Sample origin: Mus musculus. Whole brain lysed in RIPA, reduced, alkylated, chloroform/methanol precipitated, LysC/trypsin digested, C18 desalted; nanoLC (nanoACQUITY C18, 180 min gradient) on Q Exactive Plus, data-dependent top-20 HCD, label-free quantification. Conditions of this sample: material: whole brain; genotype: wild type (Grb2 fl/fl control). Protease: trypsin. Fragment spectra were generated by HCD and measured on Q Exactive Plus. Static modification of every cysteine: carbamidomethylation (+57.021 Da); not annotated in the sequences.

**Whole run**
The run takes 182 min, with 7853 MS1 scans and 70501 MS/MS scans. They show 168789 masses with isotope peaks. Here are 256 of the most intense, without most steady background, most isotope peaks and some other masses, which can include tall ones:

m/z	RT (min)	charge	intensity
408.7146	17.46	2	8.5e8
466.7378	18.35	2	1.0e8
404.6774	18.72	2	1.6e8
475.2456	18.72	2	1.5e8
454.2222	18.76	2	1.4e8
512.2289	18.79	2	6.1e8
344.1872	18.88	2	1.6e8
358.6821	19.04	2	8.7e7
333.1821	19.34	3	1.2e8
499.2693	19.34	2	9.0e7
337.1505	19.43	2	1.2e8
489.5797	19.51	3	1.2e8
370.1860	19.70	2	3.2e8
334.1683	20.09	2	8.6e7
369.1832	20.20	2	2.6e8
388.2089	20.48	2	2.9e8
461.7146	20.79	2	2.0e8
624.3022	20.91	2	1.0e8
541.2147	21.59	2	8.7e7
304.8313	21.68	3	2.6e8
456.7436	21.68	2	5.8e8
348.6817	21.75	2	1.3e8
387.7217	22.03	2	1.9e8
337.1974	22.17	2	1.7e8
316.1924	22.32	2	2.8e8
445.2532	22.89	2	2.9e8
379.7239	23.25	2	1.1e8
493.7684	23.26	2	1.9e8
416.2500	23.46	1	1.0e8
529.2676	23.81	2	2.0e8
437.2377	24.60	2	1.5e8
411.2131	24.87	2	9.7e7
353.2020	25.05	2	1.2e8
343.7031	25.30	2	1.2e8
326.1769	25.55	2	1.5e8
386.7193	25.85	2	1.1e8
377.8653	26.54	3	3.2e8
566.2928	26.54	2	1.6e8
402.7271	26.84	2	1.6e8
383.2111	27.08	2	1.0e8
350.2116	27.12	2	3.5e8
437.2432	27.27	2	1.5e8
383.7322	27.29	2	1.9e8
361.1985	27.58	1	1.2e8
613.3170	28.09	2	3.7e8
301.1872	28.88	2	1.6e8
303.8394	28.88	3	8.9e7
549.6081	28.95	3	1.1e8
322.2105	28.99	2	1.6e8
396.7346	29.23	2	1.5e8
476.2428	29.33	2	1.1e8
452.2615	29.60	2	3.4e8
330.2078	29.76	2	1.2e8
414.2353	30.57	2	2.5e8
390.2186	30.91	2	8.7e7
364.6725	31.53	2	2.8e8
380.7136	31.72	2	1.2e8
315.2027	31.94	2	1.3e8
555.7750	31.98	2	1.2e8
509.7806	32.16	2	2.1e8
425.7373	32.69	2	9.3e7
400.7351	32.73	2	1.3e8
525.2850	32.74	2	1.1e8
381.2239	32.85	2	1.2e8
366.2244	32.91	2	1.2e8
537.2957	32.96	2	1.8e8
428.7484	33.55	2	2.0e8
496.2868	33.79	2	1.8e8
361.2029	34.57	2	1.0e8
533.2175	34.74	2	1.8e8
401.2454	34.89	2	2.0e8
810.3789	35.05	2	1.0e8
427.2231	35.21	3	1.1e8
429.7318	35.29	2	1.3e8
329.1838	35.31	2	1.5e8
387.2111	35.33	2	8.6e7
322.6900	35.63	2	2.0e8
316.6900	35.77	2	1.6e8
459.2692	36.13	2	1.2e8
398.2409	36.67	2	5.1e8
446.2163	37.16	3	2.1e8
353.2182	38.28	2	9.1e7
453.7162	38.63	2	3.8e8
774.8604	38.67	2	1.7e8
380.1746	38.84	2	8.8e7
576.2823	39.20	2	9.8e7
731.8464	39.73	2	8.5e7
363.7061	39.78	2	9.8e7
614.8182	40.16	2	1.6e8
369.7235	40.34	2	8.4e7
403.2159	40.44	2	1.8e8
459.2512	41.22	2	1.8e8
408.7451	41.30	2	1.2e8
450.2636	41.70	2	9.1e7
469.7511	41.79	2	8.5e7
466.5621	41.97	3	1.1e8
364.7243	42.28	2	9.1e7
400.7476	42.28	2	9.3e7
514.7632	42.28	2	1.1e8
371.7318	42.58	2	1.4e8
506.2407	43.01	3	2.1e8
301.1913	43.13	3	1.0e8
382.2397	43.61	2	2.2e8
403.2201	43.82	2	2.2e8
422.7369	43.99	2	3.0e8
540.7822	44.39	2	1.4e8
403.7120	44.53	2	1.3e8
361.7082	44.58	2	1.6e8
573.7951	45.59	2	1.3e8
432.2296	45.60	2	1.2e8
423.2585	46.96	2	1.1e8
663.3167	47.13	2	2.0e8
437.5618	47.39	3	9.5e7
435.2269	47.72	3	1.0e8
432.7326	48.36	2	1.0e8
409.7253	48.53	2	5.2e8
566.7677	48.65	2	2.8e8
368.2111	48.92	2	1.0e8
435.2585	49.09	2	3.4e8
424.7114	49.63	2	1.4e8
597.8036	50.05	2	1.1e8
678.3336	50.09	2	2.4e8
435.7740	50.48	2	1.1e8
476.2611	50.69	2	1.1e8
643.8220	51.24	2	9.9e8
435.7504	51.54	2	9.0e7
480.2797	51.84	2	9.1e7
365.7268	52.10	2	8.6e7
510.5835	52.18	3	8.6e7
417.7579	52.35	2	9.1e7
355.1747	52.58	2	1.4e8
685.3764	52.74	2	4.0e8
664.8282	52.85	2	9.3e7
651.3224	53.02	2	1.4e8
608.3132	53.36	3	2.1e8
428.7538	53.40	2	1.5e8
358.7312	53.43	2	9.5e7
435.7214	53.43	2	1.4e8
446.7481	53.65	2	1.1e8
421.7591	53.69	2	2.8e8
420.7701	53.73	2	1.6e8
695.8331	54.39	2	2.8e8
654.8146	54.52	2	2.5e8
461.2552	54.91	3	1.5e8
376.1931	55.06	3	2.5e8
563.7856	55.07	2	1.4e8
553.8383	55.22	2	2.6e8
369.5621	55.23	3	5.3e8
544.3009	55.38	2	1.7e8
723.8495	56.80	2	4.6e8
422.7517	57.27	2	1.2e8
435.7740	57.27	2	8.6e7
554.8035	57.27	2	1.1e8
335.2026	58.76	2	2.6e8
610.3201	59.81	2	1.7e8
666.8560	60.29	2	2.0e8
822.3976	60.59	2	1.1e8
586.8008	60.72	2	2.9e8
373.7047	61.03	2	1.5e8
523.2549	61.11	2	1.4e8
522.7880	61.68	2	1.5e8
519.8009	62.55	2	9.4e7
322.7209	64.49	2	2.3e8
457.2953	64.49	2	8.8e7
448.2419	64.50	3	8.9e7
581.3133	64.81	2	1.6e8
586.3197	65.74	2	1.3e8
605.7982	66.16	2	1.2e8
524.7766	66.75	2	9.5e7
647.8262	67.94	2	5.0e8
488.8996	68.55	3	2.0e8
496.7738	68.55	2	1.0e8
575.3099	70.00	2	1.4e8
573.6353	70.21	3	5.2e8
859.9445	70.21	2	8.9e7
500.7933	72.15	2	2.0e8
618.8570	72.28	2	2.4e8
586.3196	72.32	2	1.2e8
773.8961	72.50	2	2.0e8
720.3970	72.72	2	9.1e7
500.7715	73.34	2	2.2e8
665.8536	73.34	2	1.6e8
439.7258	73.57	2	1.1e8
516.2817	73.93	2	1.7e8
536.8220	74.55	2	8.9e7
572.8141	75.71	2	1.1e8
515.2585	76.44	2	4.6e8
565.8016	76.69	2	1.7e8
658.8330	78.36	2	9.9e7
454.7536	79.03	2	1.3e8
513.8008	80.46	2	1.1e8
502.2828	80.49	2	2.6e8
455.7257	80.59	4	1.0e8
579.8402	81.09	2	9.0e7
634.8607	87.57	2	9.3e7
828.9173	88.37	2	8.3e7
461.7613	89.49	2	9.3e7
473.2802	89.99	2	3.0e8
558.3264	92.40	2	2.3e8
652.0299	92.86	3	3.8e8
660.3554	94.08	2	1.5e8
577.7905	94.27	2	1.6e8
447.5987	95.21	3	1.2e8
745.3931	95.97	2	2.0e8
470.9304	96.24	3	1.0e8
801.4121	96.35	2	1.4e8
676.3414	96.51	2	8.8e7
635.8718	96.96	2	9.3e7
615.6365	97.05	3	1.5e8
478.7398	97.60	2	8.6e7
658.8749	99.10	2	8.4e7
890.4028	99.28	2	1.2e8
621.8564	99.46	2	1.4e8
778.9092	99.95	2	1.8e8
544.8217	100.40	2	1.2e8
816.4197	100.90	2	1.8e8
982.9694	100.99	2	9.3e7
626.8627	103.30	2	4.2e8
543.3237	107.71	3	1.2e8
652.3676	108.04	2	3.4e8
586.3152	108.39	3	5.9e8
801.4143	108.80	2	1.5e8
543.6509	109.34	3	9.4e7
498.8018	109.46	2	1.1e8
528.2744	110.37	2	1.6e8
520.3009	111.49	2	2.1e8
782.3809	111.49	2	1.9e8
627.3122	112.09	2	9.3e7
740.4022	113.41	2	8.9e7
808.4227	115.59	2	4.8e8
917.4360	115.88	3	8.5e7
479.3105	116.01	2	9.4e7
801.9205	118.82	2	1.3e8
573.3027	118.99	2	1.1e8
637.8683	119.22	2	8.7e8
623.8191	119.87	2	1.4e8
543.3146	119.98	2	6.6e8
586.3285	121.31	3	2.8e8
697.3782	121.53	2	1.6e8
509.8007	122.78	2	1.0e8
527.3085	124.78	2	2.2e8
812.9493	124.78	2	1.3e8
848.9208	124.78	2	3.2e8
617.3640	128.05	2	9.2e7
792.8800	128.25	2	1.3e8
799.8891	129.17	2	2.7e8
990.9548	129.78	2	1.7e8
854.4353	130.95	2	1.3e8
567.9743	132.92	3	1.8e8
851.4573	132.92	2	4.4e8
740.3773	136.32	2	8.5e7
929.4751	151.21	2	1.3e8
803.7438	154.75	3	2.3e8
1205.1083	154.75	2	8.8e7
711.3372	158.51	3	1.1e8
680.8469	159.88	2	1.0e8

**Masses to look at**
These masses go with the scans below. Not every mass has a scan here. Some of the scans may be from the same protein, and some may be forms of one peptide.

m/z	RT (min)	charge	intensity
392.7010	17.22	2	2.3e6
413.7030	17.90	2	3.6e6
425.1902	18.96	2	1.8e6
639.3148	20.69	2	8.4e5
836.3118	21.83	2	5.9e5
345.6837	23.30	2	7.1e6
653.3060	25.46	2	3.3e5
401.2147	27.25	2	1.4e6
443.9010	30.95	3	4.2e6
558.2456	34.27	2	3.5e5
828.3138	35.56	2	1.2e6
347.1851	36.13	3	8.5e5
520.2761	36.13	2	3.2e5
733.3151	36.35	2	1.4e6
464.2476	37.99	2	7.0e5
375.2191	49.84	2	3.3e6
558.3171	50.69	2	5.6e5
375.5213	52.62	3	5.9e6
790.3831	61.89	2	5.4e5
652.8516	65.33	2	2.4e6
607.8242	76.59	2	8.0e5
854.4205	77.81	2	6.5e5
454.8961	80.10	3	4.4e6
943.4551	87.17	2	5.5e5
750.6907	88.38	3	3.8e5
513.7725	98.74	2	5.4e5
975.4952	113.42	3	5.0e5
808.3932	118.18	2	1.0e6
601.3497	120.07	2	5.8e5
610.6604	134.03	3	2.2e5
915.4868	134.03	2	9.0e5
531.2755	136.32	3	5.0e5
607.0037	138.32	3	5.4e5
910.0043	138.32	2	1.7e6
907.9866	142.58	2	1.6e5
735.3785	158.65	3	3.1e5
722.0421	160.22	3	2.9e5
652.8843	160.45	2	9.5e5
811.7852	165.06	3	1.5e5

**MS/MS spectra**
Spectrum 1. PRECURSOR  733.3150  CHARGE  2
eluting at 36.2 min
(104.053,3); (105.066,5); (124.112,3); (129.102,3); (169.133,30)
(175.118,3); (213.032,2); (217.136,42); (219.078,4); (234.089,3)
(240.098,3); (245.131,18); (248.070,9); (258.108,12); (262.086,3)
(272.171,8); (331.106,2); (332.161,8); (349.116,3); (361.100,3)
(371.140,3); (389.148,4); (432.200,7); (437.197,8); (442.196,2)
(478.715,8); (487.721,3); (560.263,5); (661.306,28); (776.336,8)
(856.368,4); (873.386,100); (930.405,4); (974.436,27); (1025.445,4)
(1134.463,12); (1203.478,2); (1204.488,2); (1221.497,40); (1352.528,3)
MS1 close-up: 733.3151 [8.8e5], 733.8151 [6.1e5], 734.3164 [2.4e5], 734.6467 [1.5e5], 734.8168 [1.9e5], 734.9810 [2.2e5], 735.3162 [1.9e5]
Candidate: IMSCTPDTQCPR, 0.99
Source protein: (E3-independent) E2 ubiquitin-conjugating enzyme UBE2O (Ube2o, Q6ZPJ3)
Peak assignments: 175.118: y1; 272.171: y2; 432.200: y3; 560.263: y4; 661.306: y5; 776.336: y6; 873.386: y7; 437.197: y7++; 974.436: y8; 487.721: y8++; 1134.463: y9; 1221.497: y10; 1352.528: y11; 245.131: b2; 332.161: b3; 856.368: y7-NH3; 478.715: y8-H2O++; 1203.478: y10-H2O; 217.136: a2; 219.078: internal MS; 234.089: internal CT-CO; 248.070: internal SC; 262.086: internal CT; 331.106: internal SCT-H2O; 349.116: internal SCT; 442.196: internal PDTQ; 104.053: immonium M; 1204.488: y10-H2O isotope

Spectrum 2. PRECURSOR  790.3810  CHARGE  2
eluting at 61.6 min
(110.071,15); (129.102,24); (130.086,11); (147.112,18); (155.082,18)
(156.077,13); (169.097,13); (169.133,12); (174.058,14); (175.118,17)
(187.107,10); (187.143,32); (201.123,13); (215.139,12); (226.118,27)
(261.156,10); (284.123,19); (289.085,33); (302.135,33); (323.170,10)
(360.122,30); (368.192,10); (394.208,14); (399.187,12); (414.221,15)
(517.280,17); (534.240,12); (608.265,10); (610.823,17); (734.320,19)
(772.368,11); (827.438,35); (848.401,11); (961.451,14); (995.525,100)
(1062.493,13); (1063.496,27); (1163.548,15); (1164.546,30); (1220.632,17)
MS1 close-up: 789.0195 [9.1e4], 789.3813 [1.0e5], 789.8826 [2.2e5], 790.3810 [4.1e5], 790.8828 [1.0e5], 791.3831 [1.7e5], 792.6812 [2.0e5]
Candidate: [Acetyl]-MDAPGAPAPAAAPSSAR, 0.90
Source protein: Rho-related GTP-binding protein RhoF (Rhof, Q8BYP3)
Peak assignments: 175.118: y1; 517.280: y5; 827.438: y9; 414.221: y9++; 995.525: y11; 1220.632: y14; 610.823: y14++; 174.058: b1; 289.085: b2; 360.122: b3; 1063.496: b12; 155.082: internal PG; 169.097: internal AP; 226.118: internal APG; 284.123: internal DAP; 323.170: internal PGAP; 394.208: internal PGAPA

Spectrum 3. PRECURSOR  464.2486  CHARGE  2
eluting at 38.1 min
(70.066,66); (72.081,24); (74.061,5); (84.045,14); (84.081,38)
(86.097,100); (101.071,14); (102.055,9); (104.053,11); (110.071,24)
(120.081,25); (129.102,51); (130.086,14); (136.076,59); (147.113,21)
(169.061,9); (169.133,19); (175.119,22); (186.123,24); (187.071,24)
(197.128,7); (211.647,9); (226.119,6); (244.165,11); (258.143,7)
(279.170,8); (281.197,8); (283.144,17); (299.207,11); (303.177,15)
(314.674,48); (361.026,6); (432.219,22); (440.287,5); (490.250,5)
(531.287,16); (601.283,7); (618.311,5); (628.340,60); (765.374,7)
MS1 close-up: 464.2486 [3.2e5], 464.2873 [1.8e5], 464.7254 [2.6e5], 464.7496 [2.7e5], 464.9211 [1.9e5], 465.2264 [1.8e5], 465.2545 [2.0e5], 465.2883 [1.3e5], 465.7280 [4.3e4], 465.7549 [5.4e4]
Candidate: EGLPVEQR, 0.99
Source protein: Alpha-ketoglutarate-dependent dioxygenase FTO (Fto, Q8BGW1)
Peak assignments: 175.119: y1; 303.177: y2; 432.219: y3; 531.287: y4; 628.340: y5; 314.674: y5++; 187.071: b2; 169.061: b2-H2O; 102.055: a1; 169.133: internal PV-CO; 197.128: internal PV; 70.066: immonium P; 72.081: immonium V; 84.045: immonium E-H2O; 86.097: immonium L/I; 101.071: immonium Q

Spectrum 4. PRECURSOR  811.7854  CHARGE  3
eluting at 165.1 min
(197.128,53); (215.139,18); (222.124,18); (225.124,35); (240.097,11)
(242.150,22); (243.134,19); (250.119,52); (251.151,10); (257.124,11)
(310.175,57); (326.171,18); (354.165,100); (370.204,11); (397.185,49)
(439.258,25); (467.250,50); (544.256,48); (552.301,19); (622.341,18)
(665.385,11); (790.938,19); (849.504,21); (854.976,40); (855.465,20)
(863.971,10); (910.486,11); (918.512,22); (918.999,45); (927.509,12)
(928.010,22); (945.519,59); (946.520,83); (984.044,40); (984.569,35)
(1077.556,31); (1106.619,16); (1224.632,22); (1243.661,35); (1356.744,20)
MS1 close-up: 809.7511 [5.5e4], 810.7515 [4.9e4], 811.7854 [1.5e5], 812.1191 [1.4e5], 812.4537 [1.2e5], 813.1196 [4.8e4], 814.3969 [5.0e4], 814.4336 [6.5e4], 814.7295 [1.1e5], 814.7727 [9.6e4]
Candidate: [Gln->pyro-Glu]-QLEILQQQLLHEQALLLEYK, 0.99
Source protein: non-specific serine/threonine protein kinase (Tnik, B2RQ80)
Peak assignments: 310.175: y2; 552.301: y4; 665.385: y5; 849.504: y7; 1106.619: y9; 1243.661: y10; 622.341: y10++; 1356.744: y11; 927.509: y15++; 984.044: y16++; 225.124: b2; 354.165: b3; 467.250: b4; 790.938: y13-NH3++; 854.976: y14-NH3++; 918.512: y15-H2O++; 918.999: y15-NH3++; 197.128: a2; 326.171: a3; 215.139: internal LE-CO; 242.150: internal LQ; 243.134: internal LE; 251.151: internal LH; 257.124: internal QQ; 928.010: y15++ isotope

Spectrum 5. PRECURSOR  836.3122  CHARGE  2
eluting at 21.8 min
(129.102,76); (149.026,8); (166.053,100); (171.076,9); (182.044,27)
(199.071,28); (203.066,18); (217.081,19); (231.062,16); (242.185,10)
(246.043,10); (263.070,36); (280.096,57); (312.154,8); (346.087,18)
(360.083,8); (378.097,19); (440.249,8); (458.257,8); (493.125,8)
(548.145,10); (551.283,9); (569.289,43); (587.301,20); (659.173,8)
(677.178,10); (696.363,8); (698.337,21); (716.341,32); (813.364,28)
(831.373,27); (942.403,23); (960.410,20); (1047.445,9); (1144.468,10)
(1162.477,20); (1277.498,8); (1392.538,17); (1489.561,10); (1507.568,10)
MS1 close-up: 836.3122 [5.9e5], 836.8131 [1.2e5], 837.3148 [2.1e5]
Candidate: ESLKEEDESDDDNM[Oxidation], 0.99
Source protein: Proteasome subunit alpha type-3 (Psma3, O70435)
Peak assignments: 166.053: y1; 280.096: y2; 217.081: b2; 458.257: b4; 587.301: b5; 716.341: b6; 831.373: b7; 960.410: b8; 1047.445: b9; 1162.477: b10; 1277.498: b11; 1392.538: b12; 263.070: y2-NH3; 378.097: y3-NH3; 493.125: y4-NH3; 199.071: b2-H2O; 312.154: b3-H2O; 440.249: b4-H2O; 569.289: b5-H2O; 698.337: b6-H2O; 813.364: b7-H2O; 942.403: b8-H2O; 1144.468: b10-H2O; 1489.561: b13-NH3; 203.066: internal SD; 231.062: internal DD; 242.185: internal LK; 346.087: internal DDD

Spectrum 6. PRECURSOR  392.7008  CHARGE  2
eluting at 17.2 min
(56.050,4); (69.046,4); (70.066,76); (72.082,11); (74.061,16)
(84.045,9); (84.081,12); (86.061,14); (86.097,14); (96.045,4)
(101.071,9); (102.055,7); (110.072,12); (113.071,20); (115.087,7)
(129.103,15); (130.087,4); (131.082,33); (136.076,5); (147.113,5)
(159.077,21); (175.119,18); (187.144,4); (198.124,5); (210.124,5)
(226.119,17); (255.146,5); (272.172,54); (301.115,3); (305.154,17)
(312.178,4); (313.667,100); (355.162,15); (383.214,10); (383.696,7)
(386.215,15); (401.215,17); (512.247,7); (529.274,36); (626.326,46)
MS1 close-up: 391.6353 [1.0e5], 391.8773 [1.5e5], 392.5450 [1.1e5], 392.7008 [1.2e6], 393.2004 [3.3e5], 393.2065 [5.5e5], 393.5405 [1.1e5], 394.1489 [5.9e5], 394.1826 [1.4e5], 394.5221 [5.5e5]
Candidate: GTPQEPR, 0.99
Source protein: Glutaredoxin-3 (Glrx3, Q9CQM9)
Peak assignments: 175.119: y1; 272.172: y2; 401.215: y3; 529.274: y4; 626.326: y5; 313.667: y5++; 159.077: b2; 255.146: y2-NH3; 512.247: y4-NH3; 305.154: y5-NH3++; 131.082: a2; 383.696: prec-H2O++; 198.124: internal PQ-CO; 226.119: internal PQ; 355.162: internal PQE; 70.066: immonium P; 74.061: immonium T; 84.045: immonium E-H2O; 101.071: immonium Q; 102.055: immonium E

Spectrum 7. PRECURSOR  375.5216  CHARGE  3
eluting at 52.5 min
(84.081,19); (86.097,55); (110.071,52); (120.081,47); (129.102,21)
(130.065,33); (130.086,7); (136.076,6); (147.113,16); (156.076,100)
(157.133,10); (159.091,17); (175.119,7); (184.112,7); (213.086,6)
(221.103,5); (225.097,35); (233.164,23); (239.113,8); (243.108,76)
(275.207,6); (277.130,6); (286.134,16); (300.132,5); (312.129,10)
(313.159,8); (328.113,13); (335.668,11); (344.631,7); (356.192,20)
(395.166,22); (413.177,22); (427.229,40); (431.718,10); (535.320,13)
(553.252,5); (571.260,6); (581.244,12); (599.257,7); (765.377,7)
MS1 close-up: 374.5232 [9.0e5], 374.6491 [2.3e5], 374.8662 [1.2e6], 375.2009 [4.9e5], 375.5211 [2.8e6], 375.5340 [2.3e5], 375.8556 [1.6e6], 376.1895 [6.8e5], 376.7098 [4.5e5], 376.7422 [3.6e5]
Candidate: QINANFDFR, 0.45 or KDESEEFLK, 0.05
The evidence is split between these peptides.
Source protein: Gliomedin (Gldn, Q8BMF8), if the peptide is right
Peak assignments (top candidate): 175.119: y1; 356.192: b3; 427.229: b4; 300.132: internal NAN; 86.097: immonium L/I; 120.081: immonium F

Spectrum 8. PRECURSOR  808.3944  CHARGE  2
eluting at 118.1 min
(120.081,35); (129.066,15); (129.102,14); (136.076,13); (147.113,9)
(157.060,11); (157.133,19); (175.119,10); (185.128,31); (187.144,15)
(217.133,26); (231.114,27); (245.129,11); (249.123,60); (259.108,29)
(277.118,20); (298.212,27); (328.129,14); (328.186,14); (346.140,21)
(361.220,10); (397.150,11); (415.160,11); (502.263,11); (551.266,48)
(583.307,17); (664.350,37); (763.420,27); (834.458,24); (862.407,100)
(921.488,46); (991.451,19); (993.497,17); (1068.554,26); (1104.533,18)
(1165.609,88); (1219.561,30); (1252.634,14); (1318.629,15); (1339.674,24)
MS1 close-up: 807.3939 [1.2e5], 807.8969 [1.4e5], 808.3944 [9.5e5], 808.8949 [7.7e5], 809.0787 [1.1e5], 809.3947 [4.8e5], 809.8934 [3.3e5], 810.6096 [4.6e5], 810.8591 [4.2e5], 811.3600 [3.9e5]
Candidate: EFSSPFSAVISTSEK, 0.99
Source protein: Inositol polyphosphate 1-phosphatase (Inpp1, P49442)
Peak assignments: 147.113: y1; 551.266: y5; 664.350: y6; 763.420: y7; 834.458: y8; 921.488: y9; 1068.554: y10; 1165.609: y11; 583.307: y11++; 1252.634: y12; 1339.674: y13; 277.118: b2; 129.102: y1-H2O; 259.108: b2-H2O; 346.140: b3-H2O; 249.123: a2; 217.133: internal PF-CO; 245.129: internal PF; 502.263: internal PFSAV; 120.081: immonium F

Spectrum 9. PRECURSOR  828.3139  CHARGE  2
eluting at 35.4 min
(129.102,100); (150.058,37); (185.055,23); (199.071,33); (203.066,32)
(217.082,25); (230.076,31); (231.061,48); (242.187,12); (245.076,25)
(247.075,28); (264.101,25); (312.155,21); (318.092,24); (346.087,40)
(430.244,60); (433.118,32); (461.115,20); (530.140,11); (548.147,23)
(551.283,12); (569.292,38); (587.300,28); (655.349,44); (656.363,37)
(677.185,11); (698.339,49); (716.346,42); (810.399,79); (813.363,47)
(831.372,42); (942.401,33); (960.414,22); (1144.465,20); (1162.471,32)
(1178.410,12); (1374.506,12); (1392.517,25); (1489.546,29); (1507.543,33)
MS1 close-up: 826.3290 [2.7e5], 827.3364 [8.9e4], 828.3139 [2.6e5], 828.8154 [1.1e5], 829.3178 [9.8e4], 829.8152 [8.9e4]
Compared with scan 5, this peptide measures about 16.00 Da lighter. The peaks in common include that scan's b2, b5, b6, b7, b8, b10 and b12. Shifted by that mass: scan 5's y1 to 150.058, y2 to 264.101.
Candidate: ESLKEEDESDDDNM, 0.99
Source protein: Proteasome subunit alpha type-3 (Psma3, O70435)
Peak assignments: 150.058: y1; 264.101: y2; 217.082: b2; 587.300: b5; 716.346: b6; 831.372: b7; 960.414: b8; 1162.471: b10; 1392.517: b12; 247.075: y2-NH3; 199.071: b2-H2O; 312.155: b3-H2O; 569.292: b5-H2O; 698.339: b6-H2O; 813.363: b7-H2O; 942.401: b8-H2O; 1144.465: b10-H2O; 1374.506: b12-H2O; 1489.546: b13-NH3; 185.055: internal SD-H2O; 203.066: internal SD; 230.076: internal DN; 231.061: internal DD; 242.187: internal LK; 245.076: internal ED; 318.092: internal SDD; 346.087: internal DDD; 433.118: internal SDDD

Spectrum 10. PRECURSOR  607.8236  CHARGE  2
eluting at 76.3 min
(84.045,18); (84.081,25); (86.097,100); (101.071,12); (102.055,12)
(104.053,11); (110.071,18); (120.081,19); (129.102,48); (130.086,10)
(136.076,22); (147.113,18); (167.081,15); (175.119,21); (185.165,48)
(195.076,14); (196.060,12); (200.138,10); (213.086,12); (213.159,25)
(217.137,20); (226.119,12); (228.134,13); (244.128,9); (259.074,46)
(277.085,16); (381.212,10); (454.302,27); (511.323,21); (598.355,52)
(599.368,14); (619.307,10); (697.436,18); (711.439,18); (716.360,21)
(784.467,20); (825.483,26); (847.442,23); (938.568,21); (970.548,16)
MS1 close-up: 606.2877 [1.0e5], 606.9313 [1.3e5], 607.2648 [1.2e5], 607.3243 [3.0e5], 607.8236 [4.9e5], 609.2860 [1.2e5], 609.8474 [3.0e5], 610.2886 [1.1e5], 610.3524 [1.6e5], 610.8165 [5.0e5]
Candidate: EM[Oxidation]LNISGPPLK, 0.99
Source protein: Cytosol aminopeptidase (Lap3, Q9CPY7)
Peak assignments: 147.113: y1; 454.302: y4; 511.323: y5; 598.355: y6; 711.439: y7; 825.483: y8; 938.568: y9; 277.085: b2; 129.102: y1-H2O; 130.086: y1-NH3; 213.086: b2-CH4SO; 259.074: b2-H2O; 102.055: a1; 200.138: internal LN-CO; 228.134: internal LN; 84.045: immonium E-H2O; 84.081: immonium K-NH3; 86.097: immonium L/I; 104.053: immonium M

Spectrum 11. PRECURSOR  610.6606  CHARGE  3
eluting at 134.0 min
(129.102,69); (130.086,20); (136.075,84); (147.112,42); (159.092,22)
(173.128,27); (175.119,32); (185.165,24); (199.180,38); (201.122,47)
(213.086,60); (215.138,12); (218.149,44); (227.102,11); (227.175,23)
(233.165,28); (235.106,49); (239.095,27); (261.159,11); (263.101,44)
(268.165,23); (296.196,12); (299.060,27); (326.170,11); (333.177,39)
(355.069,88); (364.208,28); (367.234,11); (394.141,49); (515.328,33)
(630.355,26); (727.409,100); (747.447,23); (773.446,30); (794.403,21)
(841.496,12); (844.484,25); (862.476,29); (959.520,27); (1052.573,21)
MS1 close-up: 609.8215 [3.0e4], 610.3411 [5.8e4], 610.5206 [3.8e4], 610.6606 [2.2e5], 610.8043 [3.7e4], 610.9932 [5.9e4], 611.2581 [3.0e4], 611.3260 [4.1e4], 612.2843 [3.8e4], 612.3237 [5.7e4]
Candidate: ILDFSTTPDLPDQVLR, 0.90
Source protein: Rap guanine nucleotide exchange factor 2 (Rapgef2, Q8CHG7)
Peak assignments: 175.119: y1; 515.328: y4; 630.355: y5; 727.409: y6; 364.208: y6++; 1052.573: y9; 227.175: b2; 199.180: a2; 326.170: internal PDL

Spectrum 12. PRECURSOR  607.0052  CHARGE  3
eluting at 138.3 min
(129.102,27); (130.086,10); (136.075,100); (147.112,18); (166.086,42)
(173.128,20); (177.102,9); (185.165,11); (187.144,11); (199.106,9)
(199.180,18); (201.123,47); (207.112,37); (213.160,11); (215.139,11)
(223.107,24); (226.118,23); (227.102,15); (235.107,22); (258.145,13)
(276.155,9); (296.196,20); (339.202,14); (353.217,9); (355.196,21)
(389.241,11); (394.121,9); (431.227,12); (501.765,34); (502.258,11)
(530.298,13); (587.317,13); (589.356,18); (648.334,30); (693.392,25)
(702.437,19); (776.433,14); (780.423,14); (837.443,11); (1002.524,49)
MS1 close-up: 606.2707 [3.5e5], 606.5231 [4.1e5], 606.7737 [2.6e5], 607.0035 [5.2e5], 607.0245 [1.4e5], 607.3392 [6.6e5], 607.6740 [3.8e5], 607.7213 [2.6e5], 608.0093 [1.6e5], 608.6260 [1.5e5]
Candidate: AYLTVLGVPEKPQISGF, 0.90
Source protein: Cell adhesion molecule 2 (Cadm2, Q8BLQ9)
Peak assignments: 166.086: y1; 223.107: y2; 648.334: y6; 776.433: y7; 1002.524: y9; 501.765: y9++; 235.107: b2; 431.227: b4-H2O; 530.298: b5-H2O; 207.112: a2; 173.128: internal TV-CO; 185.165: internal VL-CO; 187.144: internal LT-CO; 199.106: internal PE-CO; 201.123: internal TV; 213.160: internal VL; 215.139: internal LT; 226.118: internal PQ; 227.102: internal PE; 258.145: internal EK; 339.202: internal PQI; 355.196: internal PEK; 693.392: internal PEKPQI; 136.075: immonium Y

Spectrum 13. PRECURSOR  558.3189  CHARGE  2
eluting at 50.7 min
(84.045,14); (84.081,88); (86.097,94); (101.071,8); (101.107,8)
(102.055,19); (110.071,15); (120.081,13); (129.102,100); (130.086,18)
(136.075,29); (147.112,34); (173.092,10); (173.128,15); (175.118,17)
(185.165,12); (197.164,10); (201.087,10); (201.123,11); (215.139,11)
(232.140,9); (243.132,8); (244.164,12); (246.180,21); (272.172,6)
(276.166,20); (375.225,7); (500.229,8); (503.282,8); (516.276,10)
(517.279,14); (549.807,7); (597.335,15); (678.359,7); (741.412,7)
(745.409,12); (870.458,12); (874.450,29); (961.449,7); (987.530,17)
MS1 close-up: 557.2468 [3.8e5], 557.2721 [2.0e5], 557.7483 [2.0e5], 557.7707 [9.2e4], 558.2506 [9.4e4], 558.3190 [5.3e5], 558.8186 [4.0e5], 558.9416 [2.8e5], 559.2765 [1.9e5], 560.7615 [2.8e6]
Candidate: KLEADALEVK, 0.99
Source protein: Early endosome antigen 1 (Eea1, Q8BL66)
Peak assignments: 147.112: y1; 246.180: y2; 375.225: y3; 745.409: y7; 874.450: y8; 987.530: y9; 741.412: b7; 870.458: b8; 129.102: y1-H2O; 130.086: y1-NH3; 101.107: a1; 549.807: prec-NH3++; 84.045: immonium E-H2O; 84.081: immonium K-NH3; 86.097: immonium L/I; 102.055: immonium E

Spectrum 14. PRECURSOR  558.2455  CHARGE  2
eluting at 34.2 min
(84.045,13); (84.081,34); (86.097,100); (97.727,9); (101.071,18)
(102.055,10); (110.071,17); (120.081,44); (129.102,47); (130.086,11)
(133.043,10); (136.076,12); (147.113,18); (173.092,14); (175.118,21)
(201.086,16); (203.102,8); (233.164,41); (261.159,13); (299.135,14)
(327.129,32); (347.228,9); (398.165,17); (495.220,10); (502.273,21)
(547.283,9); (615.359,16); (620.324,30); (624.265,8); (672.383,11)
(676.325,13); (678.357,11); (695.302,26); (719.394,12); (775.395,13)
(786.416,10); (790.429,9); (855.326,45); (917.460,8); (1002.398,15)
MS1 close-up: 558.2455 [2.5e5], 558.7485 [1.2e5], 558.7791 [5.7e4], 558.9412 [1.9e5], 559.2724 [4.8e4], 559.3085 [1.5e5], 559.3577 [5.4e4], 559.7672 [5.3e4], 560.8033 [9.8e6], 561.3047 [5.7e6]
Candidate: IFCAECSTK, 0.99
Source protein: Early endosome antigen 1 (Eea1, Q8BL66)
Peak assignments: 147.113: y1; 495.220: y4; 624.265: y5; 695.302: y6; 855.326: y7; 1002.398: y8; 261.159: b2; 129.102: y1-H2O; 130.086: y1-NH3; 233.164: a2; 173.092: internal AE-CO; 201.086: internal AE; 84.045: immonium E-H2O; 84.081: immonium K-NH3; 86.097: immonium L/I; 102.055: immonium E; 120.081: immonium F; 133.043: immonium C(cam)

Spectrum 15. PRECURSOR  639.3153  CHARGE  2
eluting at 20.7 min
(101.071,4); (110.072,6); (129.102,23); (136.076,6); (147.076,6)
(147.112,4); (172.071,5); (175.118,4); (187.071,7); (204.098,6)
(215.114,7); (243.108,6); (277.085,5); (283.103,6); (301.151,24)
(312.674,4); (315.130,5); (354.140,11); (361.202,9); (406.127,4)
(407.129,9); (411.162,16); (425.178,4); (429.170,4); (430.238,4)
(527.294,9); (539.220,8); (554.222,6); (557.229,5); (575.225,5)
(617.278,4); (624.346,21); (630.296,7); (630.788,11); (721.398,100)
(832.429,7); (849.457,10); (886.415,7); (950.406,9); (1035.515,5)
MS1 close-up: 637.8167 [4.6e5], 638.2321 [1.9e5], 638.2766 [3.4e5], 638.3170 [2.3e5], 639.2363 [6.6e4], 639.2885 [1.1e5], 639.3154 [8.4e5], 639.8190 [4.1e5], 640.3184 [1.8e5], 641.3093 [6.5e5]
Candidate: GGGAGEQPPPPSAR, 0.99
Source protein: Serine/threonine-protein kinase BRSK1 (Brsk1, Q5RJI5)
Peak assignments: 175.118: y1; 430.238: y4; 527.294: y5; 624.346: y6; 721.398: y7; 361.202: y7++; 849.457: y8; 1035.515: y10; 172.071: b3; 243.108: b4; 429.170: b6; 557.229: b7; 832.429: y8-NH3; 411.162: b6-H2O; 539.220: b7-H2O; 215.114: a4; 187.071: internal GE; 315.130: internal GEQ; 101.071: immonium Q

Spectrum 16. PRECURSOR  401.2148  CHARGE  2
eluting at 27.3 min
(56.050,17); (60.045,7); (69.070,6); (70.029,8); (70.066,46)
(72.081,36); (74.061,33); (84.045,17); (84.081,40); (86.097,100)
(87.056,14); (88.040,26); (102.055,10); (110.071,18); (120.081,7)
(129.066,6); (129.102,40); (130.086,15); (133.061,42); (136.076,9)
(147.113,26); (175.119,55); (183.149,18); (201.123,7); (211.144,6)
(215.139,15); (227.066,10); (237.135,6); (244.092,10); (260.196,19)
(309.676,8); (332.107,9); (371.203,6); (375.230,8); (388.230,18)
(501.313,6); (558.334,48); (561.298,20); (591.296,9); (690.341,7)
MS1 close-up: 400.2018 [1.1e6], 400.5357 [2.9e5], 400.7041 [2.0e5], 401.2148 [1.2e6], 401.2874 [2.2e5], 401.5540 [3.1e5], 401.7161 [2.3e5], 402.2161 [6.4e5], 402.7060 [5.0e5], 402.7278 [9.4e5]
Candidate: DQGINVR, 0.98
Source protein: Epsin-2 (Epn2, Q8CHU3)
Peak assignments: 175.119: y1; 388.230: y3; 501.313: y4; 558.334: y5; 244.092: b2; 371.203: y3-NH3; 227.066: b2-NH3; 88.040: a1; 72.081: immonium V; 84.045: immonium Q-NH3; 86.097: immonium L/I; 87.056: immonium N

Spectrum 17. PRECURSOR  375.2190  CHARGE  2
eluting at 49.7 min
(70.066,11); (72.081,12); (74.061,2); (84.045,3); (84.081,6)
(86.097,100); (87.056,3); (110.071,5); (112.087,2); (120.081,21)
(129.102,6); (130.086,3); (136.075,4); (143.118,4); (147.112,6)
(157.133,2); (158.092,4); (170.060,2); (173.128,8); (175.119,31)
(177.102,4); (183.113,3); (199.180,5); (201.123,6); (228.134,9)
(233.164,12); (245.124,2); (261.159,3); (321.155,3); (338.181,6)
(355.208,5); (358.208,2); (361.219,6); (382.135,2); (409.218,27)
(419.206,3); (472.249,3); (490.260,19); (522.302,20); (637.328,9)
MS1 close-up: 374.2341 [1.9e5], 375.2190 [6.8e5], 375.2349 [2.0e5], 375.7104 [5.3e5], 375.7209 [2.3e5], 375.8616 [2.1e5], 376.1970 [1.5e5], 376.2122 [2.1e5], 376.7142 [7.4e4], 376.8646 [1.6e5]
Candidate: GGLIAYR, 0.95
Source protein: Inositol polyphosphate 1-phosphatase (Inpp1, P49442)
Peak assignments: 175.119: y1; 338.181: y2; 409.218: y3; 522.302: y4; 228.134: b3; 158.092: y1-NH3; 321.155: y2-NH3; 87.056: a2; 86.097: immonium L/I; 112.087: immonium R-NH3; 136.075: immonium Y

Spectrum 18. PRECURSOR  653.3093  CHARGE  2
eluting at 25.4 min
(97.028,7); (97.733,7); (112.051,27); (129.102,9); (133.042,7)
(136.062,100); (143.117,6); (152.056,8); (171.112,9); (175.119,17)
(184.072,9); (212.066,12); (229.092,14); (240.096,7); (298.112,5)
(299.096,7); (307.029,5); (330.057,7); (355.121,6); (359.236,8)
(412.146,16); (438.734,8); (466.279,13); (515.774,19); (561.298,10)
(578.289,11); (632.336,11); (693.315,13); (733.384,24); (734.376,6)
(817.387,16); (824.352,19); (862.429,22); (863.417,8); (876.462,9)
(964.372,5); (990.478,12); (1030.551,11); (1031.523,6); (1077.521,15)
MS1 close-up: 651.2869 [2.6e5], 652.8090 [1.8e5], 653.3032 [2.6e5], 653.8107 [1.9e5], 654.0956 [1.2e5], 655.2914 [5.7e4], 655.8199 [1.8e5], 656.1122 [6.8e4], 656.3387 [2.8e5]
Candidate: NNSQETASDIAR, 0.90
Source protein: Ankyrin repeat domain-containing protein 49 (Ankrd49, Q8VE42)
Peak assignments: 175.119: y1; 359.236: y3; 561.298: y5; 632.336: y6; 733.384: y7; 862.429: y8; 990.478: y9; 1077.521: y10; 229.092: b2; 212.066: b2-NH3; 298.112: b3-H2O; 299.096: b3-NH3

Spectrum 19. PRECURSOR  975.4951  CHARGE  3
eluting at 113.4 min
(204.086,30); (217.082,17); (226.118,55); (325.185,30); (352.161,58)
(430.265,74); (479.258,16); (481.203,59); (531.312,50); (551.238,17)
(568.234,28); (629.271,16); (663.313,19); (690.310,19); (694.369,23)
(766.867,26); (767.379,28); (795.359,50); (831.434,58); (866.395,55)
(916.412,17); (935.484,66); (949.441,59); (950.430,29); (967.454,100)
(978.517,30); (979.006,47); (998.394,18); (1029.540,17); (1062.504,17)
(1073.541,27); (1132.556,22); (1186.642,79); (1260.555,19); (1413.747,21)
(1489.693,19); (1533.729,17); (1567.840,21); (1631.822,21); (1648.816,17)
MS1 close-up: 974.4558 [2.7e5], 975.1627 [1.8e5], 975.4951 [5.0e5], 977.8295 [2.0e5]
Candidate: VDHESLNATPQVAM[Oxidation]QVLEIHYTPSVK as its M+2 isotope, 0.90 or VDHESLNATPQ[Deamidated]VAM[Oxidation]QVLEIHYTPSVK as its M+1 isotope, 0.05
The extra dalton could be deamidation or an isotope peak.
Source protein: Cell adhesion molecule 2 (Cadm2, Q8BLQ9)
Peak assignments (top candidate): 430.265: y4; 531.312: y5; 694.369: y6; 831.434: y7; 1186.642: y10; 1631.822: y14; 978.517: y17++; 352.161: b3; 481.203: b4; 568.234: b5; 795.359: b7; 866.395: b8; 967.454: b9; 1567.840: y14-CH4SO; 663.313: b6-H2O; 949.441: b9-H2O; 217.082: internal ES; 226.118: internal PQ; 325.185: internal PQV

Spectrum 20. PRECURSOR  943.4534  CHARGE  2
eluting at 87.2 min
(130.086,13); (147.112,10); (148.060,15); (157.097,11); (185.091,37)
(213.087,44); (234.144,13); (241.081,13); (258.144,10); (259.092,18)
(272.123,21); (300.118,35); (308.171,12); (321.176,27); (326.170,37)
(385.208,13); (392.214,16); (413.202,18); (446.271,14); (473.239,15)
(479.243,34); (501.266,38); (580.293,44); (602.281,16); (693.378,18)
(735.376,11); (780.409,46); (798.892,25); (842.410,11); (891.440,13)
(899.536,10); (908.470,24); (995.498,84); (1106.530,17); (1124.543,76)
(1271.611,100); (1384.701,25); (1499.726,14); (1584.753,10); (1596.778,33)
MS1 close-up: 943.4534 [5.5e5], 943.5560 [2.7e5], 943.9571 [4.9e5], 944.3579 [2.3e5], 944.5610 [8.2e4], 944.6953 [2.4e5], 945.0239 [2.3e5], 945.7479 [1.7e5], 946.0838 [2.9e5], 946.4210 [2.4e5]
Candidate: TTSPDLFESQSLTSASSK, 0.99
Source protein: Epsin-2 (Epn2, Q8CHU3)
Peak assignments: 147.112: y1; 234.144: y2; 321.176: y3; 392.214: y4; 479.243: y5; 580.293: y6; 693.378: y7; 780.409: y8; 908.470: y9; 995.498: y10; 1124.543: y11; 1271.611: y12; 1384.701: y13; 1499.726: y14; 1596.778: y15; 798.892: y15++; 842.410: y16++; 130.086: y1-NH3; 891.440: y9-NH3; 1106.530: y11-H2O; 185.091: b2-H2O; 272.123: b3-H2O; 213.087: internal PD; 300.118: internal SPD; 326.170: internal PDL; 413.202: internal SPDL; 473.239: internal PDLF; 602.281: internal PDLFE

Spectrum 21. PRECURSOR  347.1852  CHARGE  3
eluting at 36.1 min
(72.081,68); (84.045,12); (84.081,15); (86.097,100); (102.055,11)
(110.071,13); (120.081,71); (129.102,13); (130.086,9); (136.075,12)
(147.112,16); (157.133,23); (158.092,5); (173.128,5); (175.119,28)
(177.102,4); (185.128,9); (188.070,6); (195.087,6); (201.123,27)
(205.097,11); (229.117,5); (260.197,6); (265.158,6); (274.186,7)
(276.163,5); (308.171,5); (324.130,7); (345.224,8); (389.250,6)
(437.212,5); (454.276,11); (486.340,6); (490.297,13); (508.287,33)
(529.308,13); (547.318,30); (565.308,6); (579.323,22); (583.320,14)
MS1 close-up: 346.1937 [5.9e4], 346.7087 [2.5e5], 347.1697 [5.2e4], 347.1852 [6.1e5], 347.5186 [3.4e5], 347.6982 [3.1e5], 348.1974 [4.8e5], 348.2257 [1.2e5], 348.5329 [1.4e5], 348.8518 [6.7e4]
Candidate: VEDLEGHIK, 0.99
Source protein: Early endosome antigen 1 (Eea1, Q8BL66)
Peak assignments: 147.112: y1; 260.197: y2; 454.276: y4; 583.320: y5; 229.117: b2; 129.102: y1-H2O; 130.086: y1-NH3; 565.308: y5-H2O; 201.123: a2; 195.087: internal GH; 308.171: internal GHI; 324.130: internal EGH; 437.212: internal LEGH; 72.081: immonium V; 84.045: immonium E-H2O; 84.081: immonium K-NH3; 86.097: immonium L/I; 102.055: immonium E; 110.071: immonium H

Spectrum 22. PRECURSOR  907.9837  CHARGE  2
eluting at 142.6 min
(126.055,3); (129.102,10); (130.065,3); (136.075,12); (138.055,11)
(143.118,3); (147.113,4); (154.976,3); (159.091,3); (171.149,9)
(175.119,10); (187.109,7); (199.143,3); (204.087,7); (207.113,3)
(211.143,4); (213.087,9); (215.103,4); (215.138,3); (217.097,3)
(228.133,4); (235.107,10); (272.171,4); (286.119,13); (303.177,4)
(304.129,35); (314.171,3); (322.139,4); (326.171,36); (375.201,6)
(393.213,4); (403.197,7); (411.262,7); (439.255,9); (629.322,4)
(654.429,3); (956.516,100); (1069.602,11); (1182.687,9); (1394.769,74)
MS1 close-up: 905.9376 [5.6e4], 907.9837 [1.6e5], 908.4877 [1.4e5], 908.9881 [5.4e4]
Candidate: FSSVPDLIPALTAAEQR, 0.99
Source protein: Serine/threonine-protein phosphatase 4 regulatory subunit 4 (Ppp4r4, Q8C0Y0)
Peak assignments: 175.119: y1; 303.177: y2; 1069.602: y10; 1182.687: y11; 1394.769: y13; 235.107: b2; 322.139: b3; 956.516: b9; 217.097: b2-H2O; 304.129: b3-H2O; 403.197: b4-H2O; 207.113: a2; 187.109: internal SV; 211.143: internal IP; 213.087: internal PD; 215.138: internal LT; 326.171: internal PDL; 439.255: internal PDLI

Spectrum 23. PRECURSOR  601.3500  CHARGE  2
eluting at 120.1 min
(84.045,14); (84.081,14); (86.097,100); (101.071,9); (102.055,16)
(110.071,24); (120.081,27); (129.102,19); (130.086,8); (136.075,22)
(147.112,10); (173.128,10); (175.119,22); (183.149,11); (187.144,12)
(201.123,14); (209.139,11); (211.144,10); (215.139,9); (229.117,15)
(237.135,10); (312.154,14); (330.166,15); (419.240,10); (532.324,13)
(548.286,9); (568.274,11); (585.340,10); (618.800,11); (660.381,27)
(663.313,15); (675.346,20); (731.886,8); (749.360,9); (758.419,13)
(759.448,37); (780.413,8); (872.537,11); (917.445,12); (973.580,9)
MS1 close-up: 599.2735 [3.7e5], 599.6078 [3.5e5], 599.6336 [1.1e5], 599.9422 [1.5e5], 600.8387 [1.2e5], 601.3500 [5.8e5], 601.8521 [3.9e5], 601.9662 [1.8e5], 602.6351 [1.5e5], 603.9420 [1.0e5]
Candidate: LDTLVQFPIR, 0.99
Source protein: Ubiquitin carboxyl-terminal hydrolase 11 (Usp11, Q99K46)
Peak assignments: 175.119: y1; 532.324: y4; 660.381: y5; 759.448: y6; 872.537: y7; 973.580: y8; 229.117: b2; 330.166: b3; 312.154: b3-H2O; 201.123: a2; 183.149: internal PI-CO; 187.144: internal TL-CO; 211.144: internal PI; 215.139: internal TL; 84.045: immonium Q-NH3; 86.097: immonium L/I; 101.071: immonium Q; 120.081: immonium F

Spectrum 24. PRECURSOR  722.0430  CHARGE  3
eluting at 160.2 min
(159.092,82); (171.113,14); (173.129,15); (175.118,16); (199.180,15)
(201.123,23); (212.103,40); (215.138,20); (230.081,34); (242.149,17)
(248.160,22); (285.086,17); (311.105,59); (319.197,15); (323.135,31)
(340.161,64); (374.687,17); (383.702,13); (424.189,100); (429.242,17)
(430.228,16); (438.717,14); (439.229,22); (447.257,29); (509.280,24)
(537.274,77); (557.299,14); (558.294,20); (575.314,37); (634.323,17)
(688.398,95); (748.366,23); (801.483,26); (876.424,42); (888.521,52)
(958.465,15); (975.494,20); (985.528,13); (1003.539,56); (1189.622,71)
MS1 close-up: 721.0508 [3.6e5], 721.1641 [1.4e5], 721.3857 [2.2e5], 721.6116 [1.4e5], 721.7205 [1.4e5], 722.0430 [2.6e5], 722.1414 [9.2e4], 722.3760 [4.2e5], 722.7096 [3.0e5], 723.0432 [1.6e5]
Candidate: YM[Oxidation]LLPNQVWDSIIQQATK, 0.99
Source protein: Exportin-1 (Xpo1, Q6P5F9)
Peak assignments: 248.160: y2; 319.197: y3; 447.257: y4; 575.314: y5; 688.398: y6; 801.483: y7; 888.521: y8; 1003.539: y9; 1189.622: y10; 311.105: b2; 424.189: b3; 537.274: b4; 634.323: b5; 748.366: b6; 876.424: b7; 975.494: b8; 429.242: y4-H2O; 430.228: y4-NH3; 557.299: y5-H2O; 558.294: y5-NH3; 985.528: y9-H2O; 958.465: b8-NH3; 509.280: a4; 173.129: internal SI-CO; 201.123: internal SI; 212.103: internal PN; 242.149: internal IQ; 340.161: internal PNQ; 439.229: internal PNQV; 159.092: immonium W

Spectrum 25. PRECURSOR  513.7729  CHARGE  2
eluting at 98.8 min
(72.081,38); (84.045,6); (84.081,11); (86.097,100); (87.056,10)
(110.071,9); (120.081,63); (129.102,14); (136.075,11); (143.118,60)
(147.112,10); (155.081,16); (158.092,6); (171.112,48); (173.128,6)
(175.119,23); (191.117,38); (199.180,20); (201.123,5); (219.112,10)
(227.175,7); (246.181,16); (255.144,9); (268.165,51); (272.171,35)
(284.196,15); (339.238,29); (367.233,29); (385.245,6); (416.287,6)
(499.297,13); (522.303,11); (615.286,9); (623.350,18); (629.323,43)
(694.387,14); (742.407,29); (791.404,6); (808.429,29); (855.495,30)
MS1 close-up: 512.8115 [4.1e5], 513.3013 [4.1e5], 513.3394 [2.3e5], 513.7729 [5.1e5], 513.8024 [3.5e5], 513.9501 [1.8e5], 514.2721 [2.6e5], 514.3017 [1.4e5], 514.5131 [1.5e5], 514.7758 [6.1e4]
Candidate: AFNATSFLR, 0.99
Source protein: Calcium/calmodulin-dependent protein kinase type 1B (Pnck, Q9QYK9)
Peak assignments: 175.119: y1; 522.303: y4; 623.350: y5; 694.387: y6; 808.429: y7; 219.112: b2; 158.092: y1-NH3; 791.404: y7-NH3; 191.117: a2; 86.097: immonium L/I; 87.056: immonium N; 120.081: immonium F

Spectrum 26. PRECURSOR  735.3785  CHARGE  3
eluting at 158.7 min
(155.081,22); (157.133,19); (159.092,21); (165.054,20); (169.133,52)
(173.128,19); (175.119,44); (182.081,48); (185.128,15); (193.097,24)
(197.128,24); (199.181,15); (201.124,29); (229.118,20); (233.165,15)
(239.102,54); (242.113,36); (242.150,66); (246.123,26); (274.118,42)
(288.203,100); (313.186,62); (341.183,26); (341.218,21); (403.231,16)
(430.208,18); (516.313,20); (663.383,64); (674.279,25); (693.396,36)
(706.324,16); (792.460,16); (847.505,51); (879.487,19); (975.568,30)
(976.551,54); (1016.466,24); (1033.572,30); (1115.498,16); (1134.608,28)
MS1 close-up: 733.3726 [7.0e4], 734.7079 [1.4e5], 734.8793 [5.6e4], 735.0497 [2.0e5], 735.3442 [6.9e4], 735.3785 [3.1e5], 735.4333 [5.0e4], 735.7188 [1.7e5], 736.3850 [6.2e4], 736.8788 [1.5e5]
Candidate: SWVFQGYSLTGPSVYELIR as its M+2 isotope, 0.70 or SWVFQ[Deamidated]GYSLTGPSVYELIR as its M+1 isotope, 0.25
The extra dalton could be deamidation or an isotope peak.
Source protein: Glutamine amidotransferase-like class 1 domain-containing protein 1 (Gatd1, Q8BFQ8)
Peak assignments (top candidate): 175.119: y1; 288.203: y2; 693.396: y5; 792.460: y6; 879.487: y7; 976.551: y8; 1033.572: y9; 1134.608: y10; 274.118: b2; 246.123: a2; 242.113: internal GPS; 341.183: internal GPSV; 159.092: immonium W

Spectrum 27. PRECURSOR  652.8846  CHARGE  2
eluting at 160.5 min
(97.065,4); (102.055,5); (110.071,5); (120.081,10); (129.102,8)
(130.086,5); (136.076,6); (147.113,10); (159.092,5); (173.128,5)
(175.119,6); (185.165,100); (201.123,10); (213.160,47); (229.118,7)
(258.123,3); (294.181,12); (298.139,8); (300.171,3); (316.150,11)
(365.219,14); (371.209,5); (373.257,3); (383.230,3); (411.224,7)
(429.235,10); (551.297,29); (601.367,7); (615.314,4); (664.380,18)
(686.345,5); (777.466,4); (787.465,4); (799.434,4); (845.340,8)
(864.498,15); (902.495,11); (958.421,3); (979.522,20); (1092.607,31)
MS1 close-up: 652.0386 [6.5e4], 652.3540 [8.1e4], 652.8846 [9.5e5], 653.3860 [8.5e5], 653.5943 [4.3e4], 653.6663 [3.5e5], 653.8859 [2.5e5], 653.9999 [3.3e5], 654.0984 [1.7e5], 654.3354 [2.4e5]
Candidate: LVLDSIIWAFK, 0.99
Source protein: Exportin-1 (Xpo1, Q6P5F9)
Peak assignments: 147.113: y1; 294.181: y2; 365.219: y3; 551.297: y4; 664.380: y5; 777.466: y6; 864.498: y7; 979.522: y8; 1092.607: y9; 213.160: b2; 129.102: y1-H2O; 130.086: y1-NH3; 185.165: a2; 173.128: internal SI-CO; 201.123: internal SI; 229.118: internal LD; 258.123: internal WA; 298.139: internal LDS-H2O; 300.171: internal IW; 316.150: internal LDS; 371.209: internal IWA; 429.235: internal LDSI; 120.081: immonium F; 159.092: immonium W
Probable second peptide in the scan: GHYTEGAELVDSVLDVVR [z=3] - 175.119: y1; 373.257: y3; 601.367: y5; 787.465: y7; 845.340: b8; 902.495: y8; 958.421: b9

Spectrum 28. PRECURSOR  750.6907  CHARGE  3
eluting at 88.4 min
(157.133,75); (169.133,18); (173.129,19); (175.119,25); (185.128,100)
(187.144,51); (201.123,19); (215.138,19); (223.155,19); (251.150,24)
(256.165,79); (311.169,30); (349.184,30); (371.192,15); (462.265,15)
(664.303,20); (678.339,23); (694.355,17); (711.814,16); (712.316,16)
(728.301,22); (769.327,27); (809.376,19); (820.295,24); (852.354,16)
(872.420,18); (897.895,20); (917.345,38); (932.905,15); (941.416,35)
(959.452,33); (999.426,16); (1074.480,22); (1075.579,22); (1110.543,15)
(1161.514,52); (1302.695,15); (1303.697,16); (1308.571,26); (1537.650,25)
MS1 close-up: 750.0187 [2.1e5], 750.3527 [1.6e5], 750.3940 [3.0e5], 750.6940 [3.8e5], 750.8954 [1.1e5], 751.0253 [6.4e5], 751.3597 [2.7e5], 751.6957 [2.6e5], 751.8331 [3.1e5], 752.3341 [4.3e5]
Candidate: ALALSGTVDNFSDSGHSEISSR, 0.99
Source protein: Rap guanine nucleotide exchange factor 2 (Rapgef2, Q8CHG7)
Peak assignments: 175.119: y1; 349.184: y3; 462.265: y4; 678.339: y6; 872.420: y8; 959.452: y9; 1074.480: y10; 1161.514: y11; 1308.571: y12; 711.814: y13++; 1537.650: y14; 769.327: y14++; 897.895: y17++; 941.416: y18++; 185.128: b2; 256.165: b3; 932.905: y18-NH3++; 157.133: a2; 173.129: internal LS-CO; 201.123: internal LS; 712.316: y13++ isotope

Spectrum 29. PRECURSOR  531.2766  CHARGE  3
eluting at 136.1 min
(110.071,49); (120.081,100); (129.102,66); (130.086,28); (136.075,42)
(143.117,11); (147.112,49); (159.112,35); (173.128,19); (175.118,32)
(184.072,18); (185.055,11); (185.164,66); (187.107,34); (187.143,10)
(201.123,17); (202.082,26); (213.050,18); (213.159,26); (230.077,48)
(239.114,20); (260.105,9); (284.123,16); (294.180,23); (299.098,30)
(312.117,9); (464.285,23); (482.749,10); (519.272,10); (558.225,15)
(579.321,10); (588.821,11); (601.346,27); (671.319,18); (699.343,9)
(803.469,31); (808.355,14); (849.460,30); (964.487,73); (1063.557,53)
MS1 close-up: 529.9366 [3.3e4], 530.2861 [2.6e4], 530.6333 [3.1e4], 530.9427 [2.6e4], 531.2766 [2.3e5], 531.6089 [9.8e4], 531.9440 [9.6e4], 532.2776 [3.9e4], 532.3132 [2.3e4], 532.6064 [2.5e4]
Candidate: NDSVIVDTFHGLFK, 0.99
Source protein: Ubiquitin carboxyl-terminal hydrolase 11 (Usp11, Q99K46) (or a close relative)
Peak assignments: 147.112: y1; 294.180: y2; 464.285: y4; 601.346: y5; 849.460: y7; 964.487: y8; 482.749: y8++; 1063.557: y9; 588.821: y10++; 230.077: b2; 129.102: y1-H2O; 130.086: y1-NH3; 213.050: b2-NH3; 299.098: b3-H2O; 202.082: a2; 159.112: internal SV-CO; 185.164: internal VI-CO; 187.107: internal SV; 213.159: internal VI; 110.071: immonium H; 120.081: immonium F

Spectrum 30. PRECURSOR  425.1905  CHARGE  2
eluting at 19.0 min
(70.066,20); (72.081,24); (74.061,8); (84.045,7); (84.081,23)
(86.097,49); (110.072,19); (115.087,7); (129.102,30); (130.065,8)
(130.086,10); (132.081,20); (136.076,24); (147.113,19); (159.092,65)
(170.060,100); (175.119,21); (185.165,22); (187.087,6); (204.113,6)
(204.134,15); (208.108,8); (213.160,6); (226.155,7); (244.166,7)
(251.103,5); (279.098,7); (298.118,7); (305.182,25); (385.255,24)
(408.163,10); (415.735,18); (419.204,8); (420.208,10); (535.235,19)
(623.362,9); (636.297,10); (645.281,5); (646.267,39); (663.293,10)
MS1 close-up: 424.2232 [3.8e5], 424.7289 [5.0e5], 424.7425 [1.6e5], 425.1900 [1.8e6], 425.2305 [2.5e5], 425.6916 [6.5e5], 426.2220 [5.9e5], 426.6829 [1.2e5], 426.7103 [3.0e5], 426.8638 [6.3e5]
Candidate: WQDDTGK, 0.99
Source protein: Large ribosomal subunit protein uL3 (Rpl3, P27659)
Peak assignments: 147.113: y1; 204.134: y2; 305.182: y3; 420.208: y4; 535.235: y5; 663.293: y6; 129.102: y1-H2O; 130.086: y1-NH3; 645.281: y6-H2O; 646.267: y6-NH3; 298.118: b2-NH3; 74.061: immonium T; 84.045: immonium Q-NH3; 84.081: immonium K-NH3; 159.092: immonium W

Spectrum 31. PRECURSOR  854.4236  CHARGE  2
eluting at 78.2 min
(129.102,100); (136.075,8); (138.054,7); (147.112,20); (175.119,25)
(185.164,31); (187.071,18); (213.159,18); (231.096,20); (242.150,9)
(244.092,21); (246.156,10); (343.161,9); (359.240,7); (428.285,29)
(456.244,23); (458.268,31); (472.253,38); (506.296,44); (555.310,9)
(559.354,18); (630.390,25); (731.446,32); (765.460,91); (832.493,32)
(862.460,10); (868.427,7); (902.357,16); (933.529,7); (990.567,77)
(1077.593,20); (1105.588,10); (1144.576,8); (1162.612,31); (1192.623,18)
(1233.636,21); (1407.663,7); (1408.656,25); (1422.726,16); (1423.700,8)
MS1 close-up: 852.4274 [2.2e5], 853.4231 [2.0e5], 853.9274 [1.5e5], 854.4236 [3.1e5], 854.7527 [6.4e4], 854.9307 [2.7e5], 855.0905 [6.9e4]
Candidate: DAVTEDSPQPPLPSVR, 0.90
Source protein: TP53-binding protein 1 (Tp53bp1, P70399)
Peak assignments: 175.119: y1; 458.268: y4; 765.460: y7; 990.567: y9; 1077.593: y10; 1192.623: y11; 1422.726: y13; 187.071: b2

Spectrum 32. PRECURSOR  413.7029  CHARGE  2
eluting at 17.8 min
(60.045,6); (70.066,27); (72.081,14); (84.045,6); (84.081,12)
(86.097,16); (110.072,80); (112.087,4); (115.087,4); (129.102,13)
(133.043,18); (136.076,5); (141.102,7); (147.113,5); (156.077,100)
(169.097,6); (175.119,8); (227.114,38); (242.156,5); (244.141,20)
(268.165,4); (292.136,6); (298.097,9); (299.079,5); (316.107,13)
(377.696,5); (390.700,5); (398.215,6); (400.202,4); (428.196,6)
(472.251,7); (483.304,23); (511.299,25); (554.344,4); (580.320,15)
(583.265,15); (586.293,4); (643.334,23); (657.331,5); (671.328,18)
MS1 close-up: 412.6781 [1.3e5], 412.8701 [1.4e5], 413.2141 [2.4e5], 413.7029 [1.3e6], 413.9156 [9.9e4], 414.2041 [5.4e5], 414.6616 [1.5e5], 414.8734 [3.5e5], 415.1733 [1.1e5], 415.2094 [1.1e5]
Candidate: SRPGLCH, 0.90
Source protein: Isoform 4 of Myelin basic protein (Mbp, P04370-4)
Peak assignments: 156.077: y1; 316.107: y2; 583.265: y5; 292.136: y5++; 244.141: b2; 398.215: b4; 511.299: b5; 671.328: b6; 298.097: y2-H2O; 227.114: b2-NH3; 60.045: a1; 483.304: a5; 643.334: a6; 268.165: internal PGL; 428.196: internal PGLC; 70.066: immonium P; 86.097: immonium L/I; 110.072: immonium H; 112.087: immonium R-NH3; 133.043: immonium C(cam)

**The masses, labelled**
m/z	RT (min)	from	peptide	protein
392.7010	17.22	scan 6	GTPQEPR	Glrx3
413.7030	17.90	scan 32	SRPGLCH	Mbp
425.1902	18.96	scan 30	WQDDTGK	Rpl3
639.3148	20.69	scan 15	GGGAGEQPPPPSAR	Brsk1
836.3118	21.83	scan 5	ESLKEEDESDDDNM[Oxidation]	Psma3
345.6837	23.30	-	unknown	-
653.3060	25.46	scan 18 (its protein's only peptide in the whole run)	NNSQETASDIAR	Ankrd49 (rests on one peptide)
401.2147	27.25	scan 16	DQGINVR	Epn2
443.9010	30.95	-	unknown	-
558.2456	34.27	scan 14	IFCAECSTK	Eea1
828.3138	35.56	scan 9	ESLKEEDESDDDNM	Psma3
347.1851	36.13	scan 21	VEDLEGHIK	Eea1
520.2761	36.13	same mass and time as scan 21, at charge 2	VEDLEGHIK	Eea1
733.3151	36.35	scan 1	IMSCTPDTQCPR	Ube2o
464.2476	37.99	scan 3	EGLPVEQR	Fto
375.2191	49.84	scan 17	GGLIAYR	Inpp1
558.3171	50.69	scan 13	KLEADALEVK	Eea1
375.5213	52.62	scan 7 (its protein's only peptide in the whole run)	QINANFDFR (only a guess)	Gldn, if the peptide is right (rests on one peptide)
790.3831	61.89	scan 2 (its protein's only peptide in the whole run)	[Acetyl]-MDAPGAPAPAAAPSSAR	Rhof (rests on one peptide)
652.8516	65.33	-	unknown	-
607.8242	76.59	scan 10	EM[Oxidation]LNISGPPLK	Lap3
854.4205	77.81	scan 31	DAVTEDSPQPPLPSVR	Tp53bp1
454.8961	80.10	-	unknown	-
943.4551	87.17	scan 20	TTSPDLFESQSLTSASSK	Epn2
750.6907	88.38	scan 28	ALALSGTVDNFSDSGHSEISSR	Rapgef2
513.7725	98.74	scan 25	AFNATSFLR	Pnck
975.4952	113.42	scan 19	VDHESLNATPQVAM[Oxidation]QVLEIHYTPSVK as its M+2 isotope	Cadm2
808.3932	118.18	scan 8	EFSSPFSAVISTSEK	Inpp1
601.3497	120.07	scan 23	LDTLVQFPIR	Usp11
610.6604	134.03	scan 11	ILDFSTTPDLPDQVLR	Rapgef2
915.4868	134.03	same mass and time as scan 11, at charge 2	ILDFSTTPDLPDQVLR	Rapgef2
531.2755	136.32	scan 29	NDSVIVDTFHGLFK	Usp11 (or a close relative)
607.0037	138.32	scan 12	AYLTVLGVPEKPQISGF	Cadm2
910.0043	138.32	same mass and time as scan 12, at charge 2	AYLTVLGVPEKPQISGF	Cadm2
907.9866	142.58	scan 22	FSSVPDLIPALTAAEQR	Ppp4r4
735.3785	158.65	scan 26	SWVFQGYSLTGPSVYELIR as its M+2 isotope (uncertain)	Gatd1
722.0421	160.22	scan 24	YM[Oxidation]LLPNQVWDSIIQQATK	Xpo1
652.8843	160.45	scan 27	LVLDSIIWAFK	Xpo1
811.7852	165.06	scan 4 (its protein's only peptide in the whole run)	[Gln->pyro-Glu]-QLEILQQQLLHEQALLLEYK	Tnik (rests on one peptide)

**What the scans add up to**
- Scans 8 and 17: 2 peptides of Inositol polyphosphate 1-phosphatase (Inpp1, P49442). These scans cover residues 252-266 and 367-373 of its 396 residues.
- Scans 11 and 28: 2 peptides of Rap guanine nucleotide exchange factor 2 (Rapgef2, Q8CHG7). These scans cover residues 596-611 and 1129-1150 of its 1496 residues.
- Scans 12 and 19: 2 peptides of Cell adhesion molecule 2 (Cadm2, Q8BLQ9). These scans cover residues 116-132 and 205-230 of its 435 residues.
- Scans 13, 14 and 21: 3 peptides of Early endosome antigen 1 (Eea1, Q8BL66). These scans cover residues 725-743 and 1380-1388 of its 1411 residues.
- Scans 16 and 20: 2 peptides of Epsin-2 (Epn2, Q8CHU3). These scans cover residues 118-124 and 441-458 of its 595 residues.
- Scans 23 and 29: 2 peptides of Ubiquitin carboxyl-terminal hydrolase 11 (Usp11, Q99K46). These scans cover residues 398-411 and 800-809 of its 921 residues. 1 of the peptides could also come from a close relative.
- Scans 24 and 27: 2 peptides of Exportin-1 (Xpo1, Q6P5F9). These scans cover residues 657-674 and 873-883 of its 1071 residues.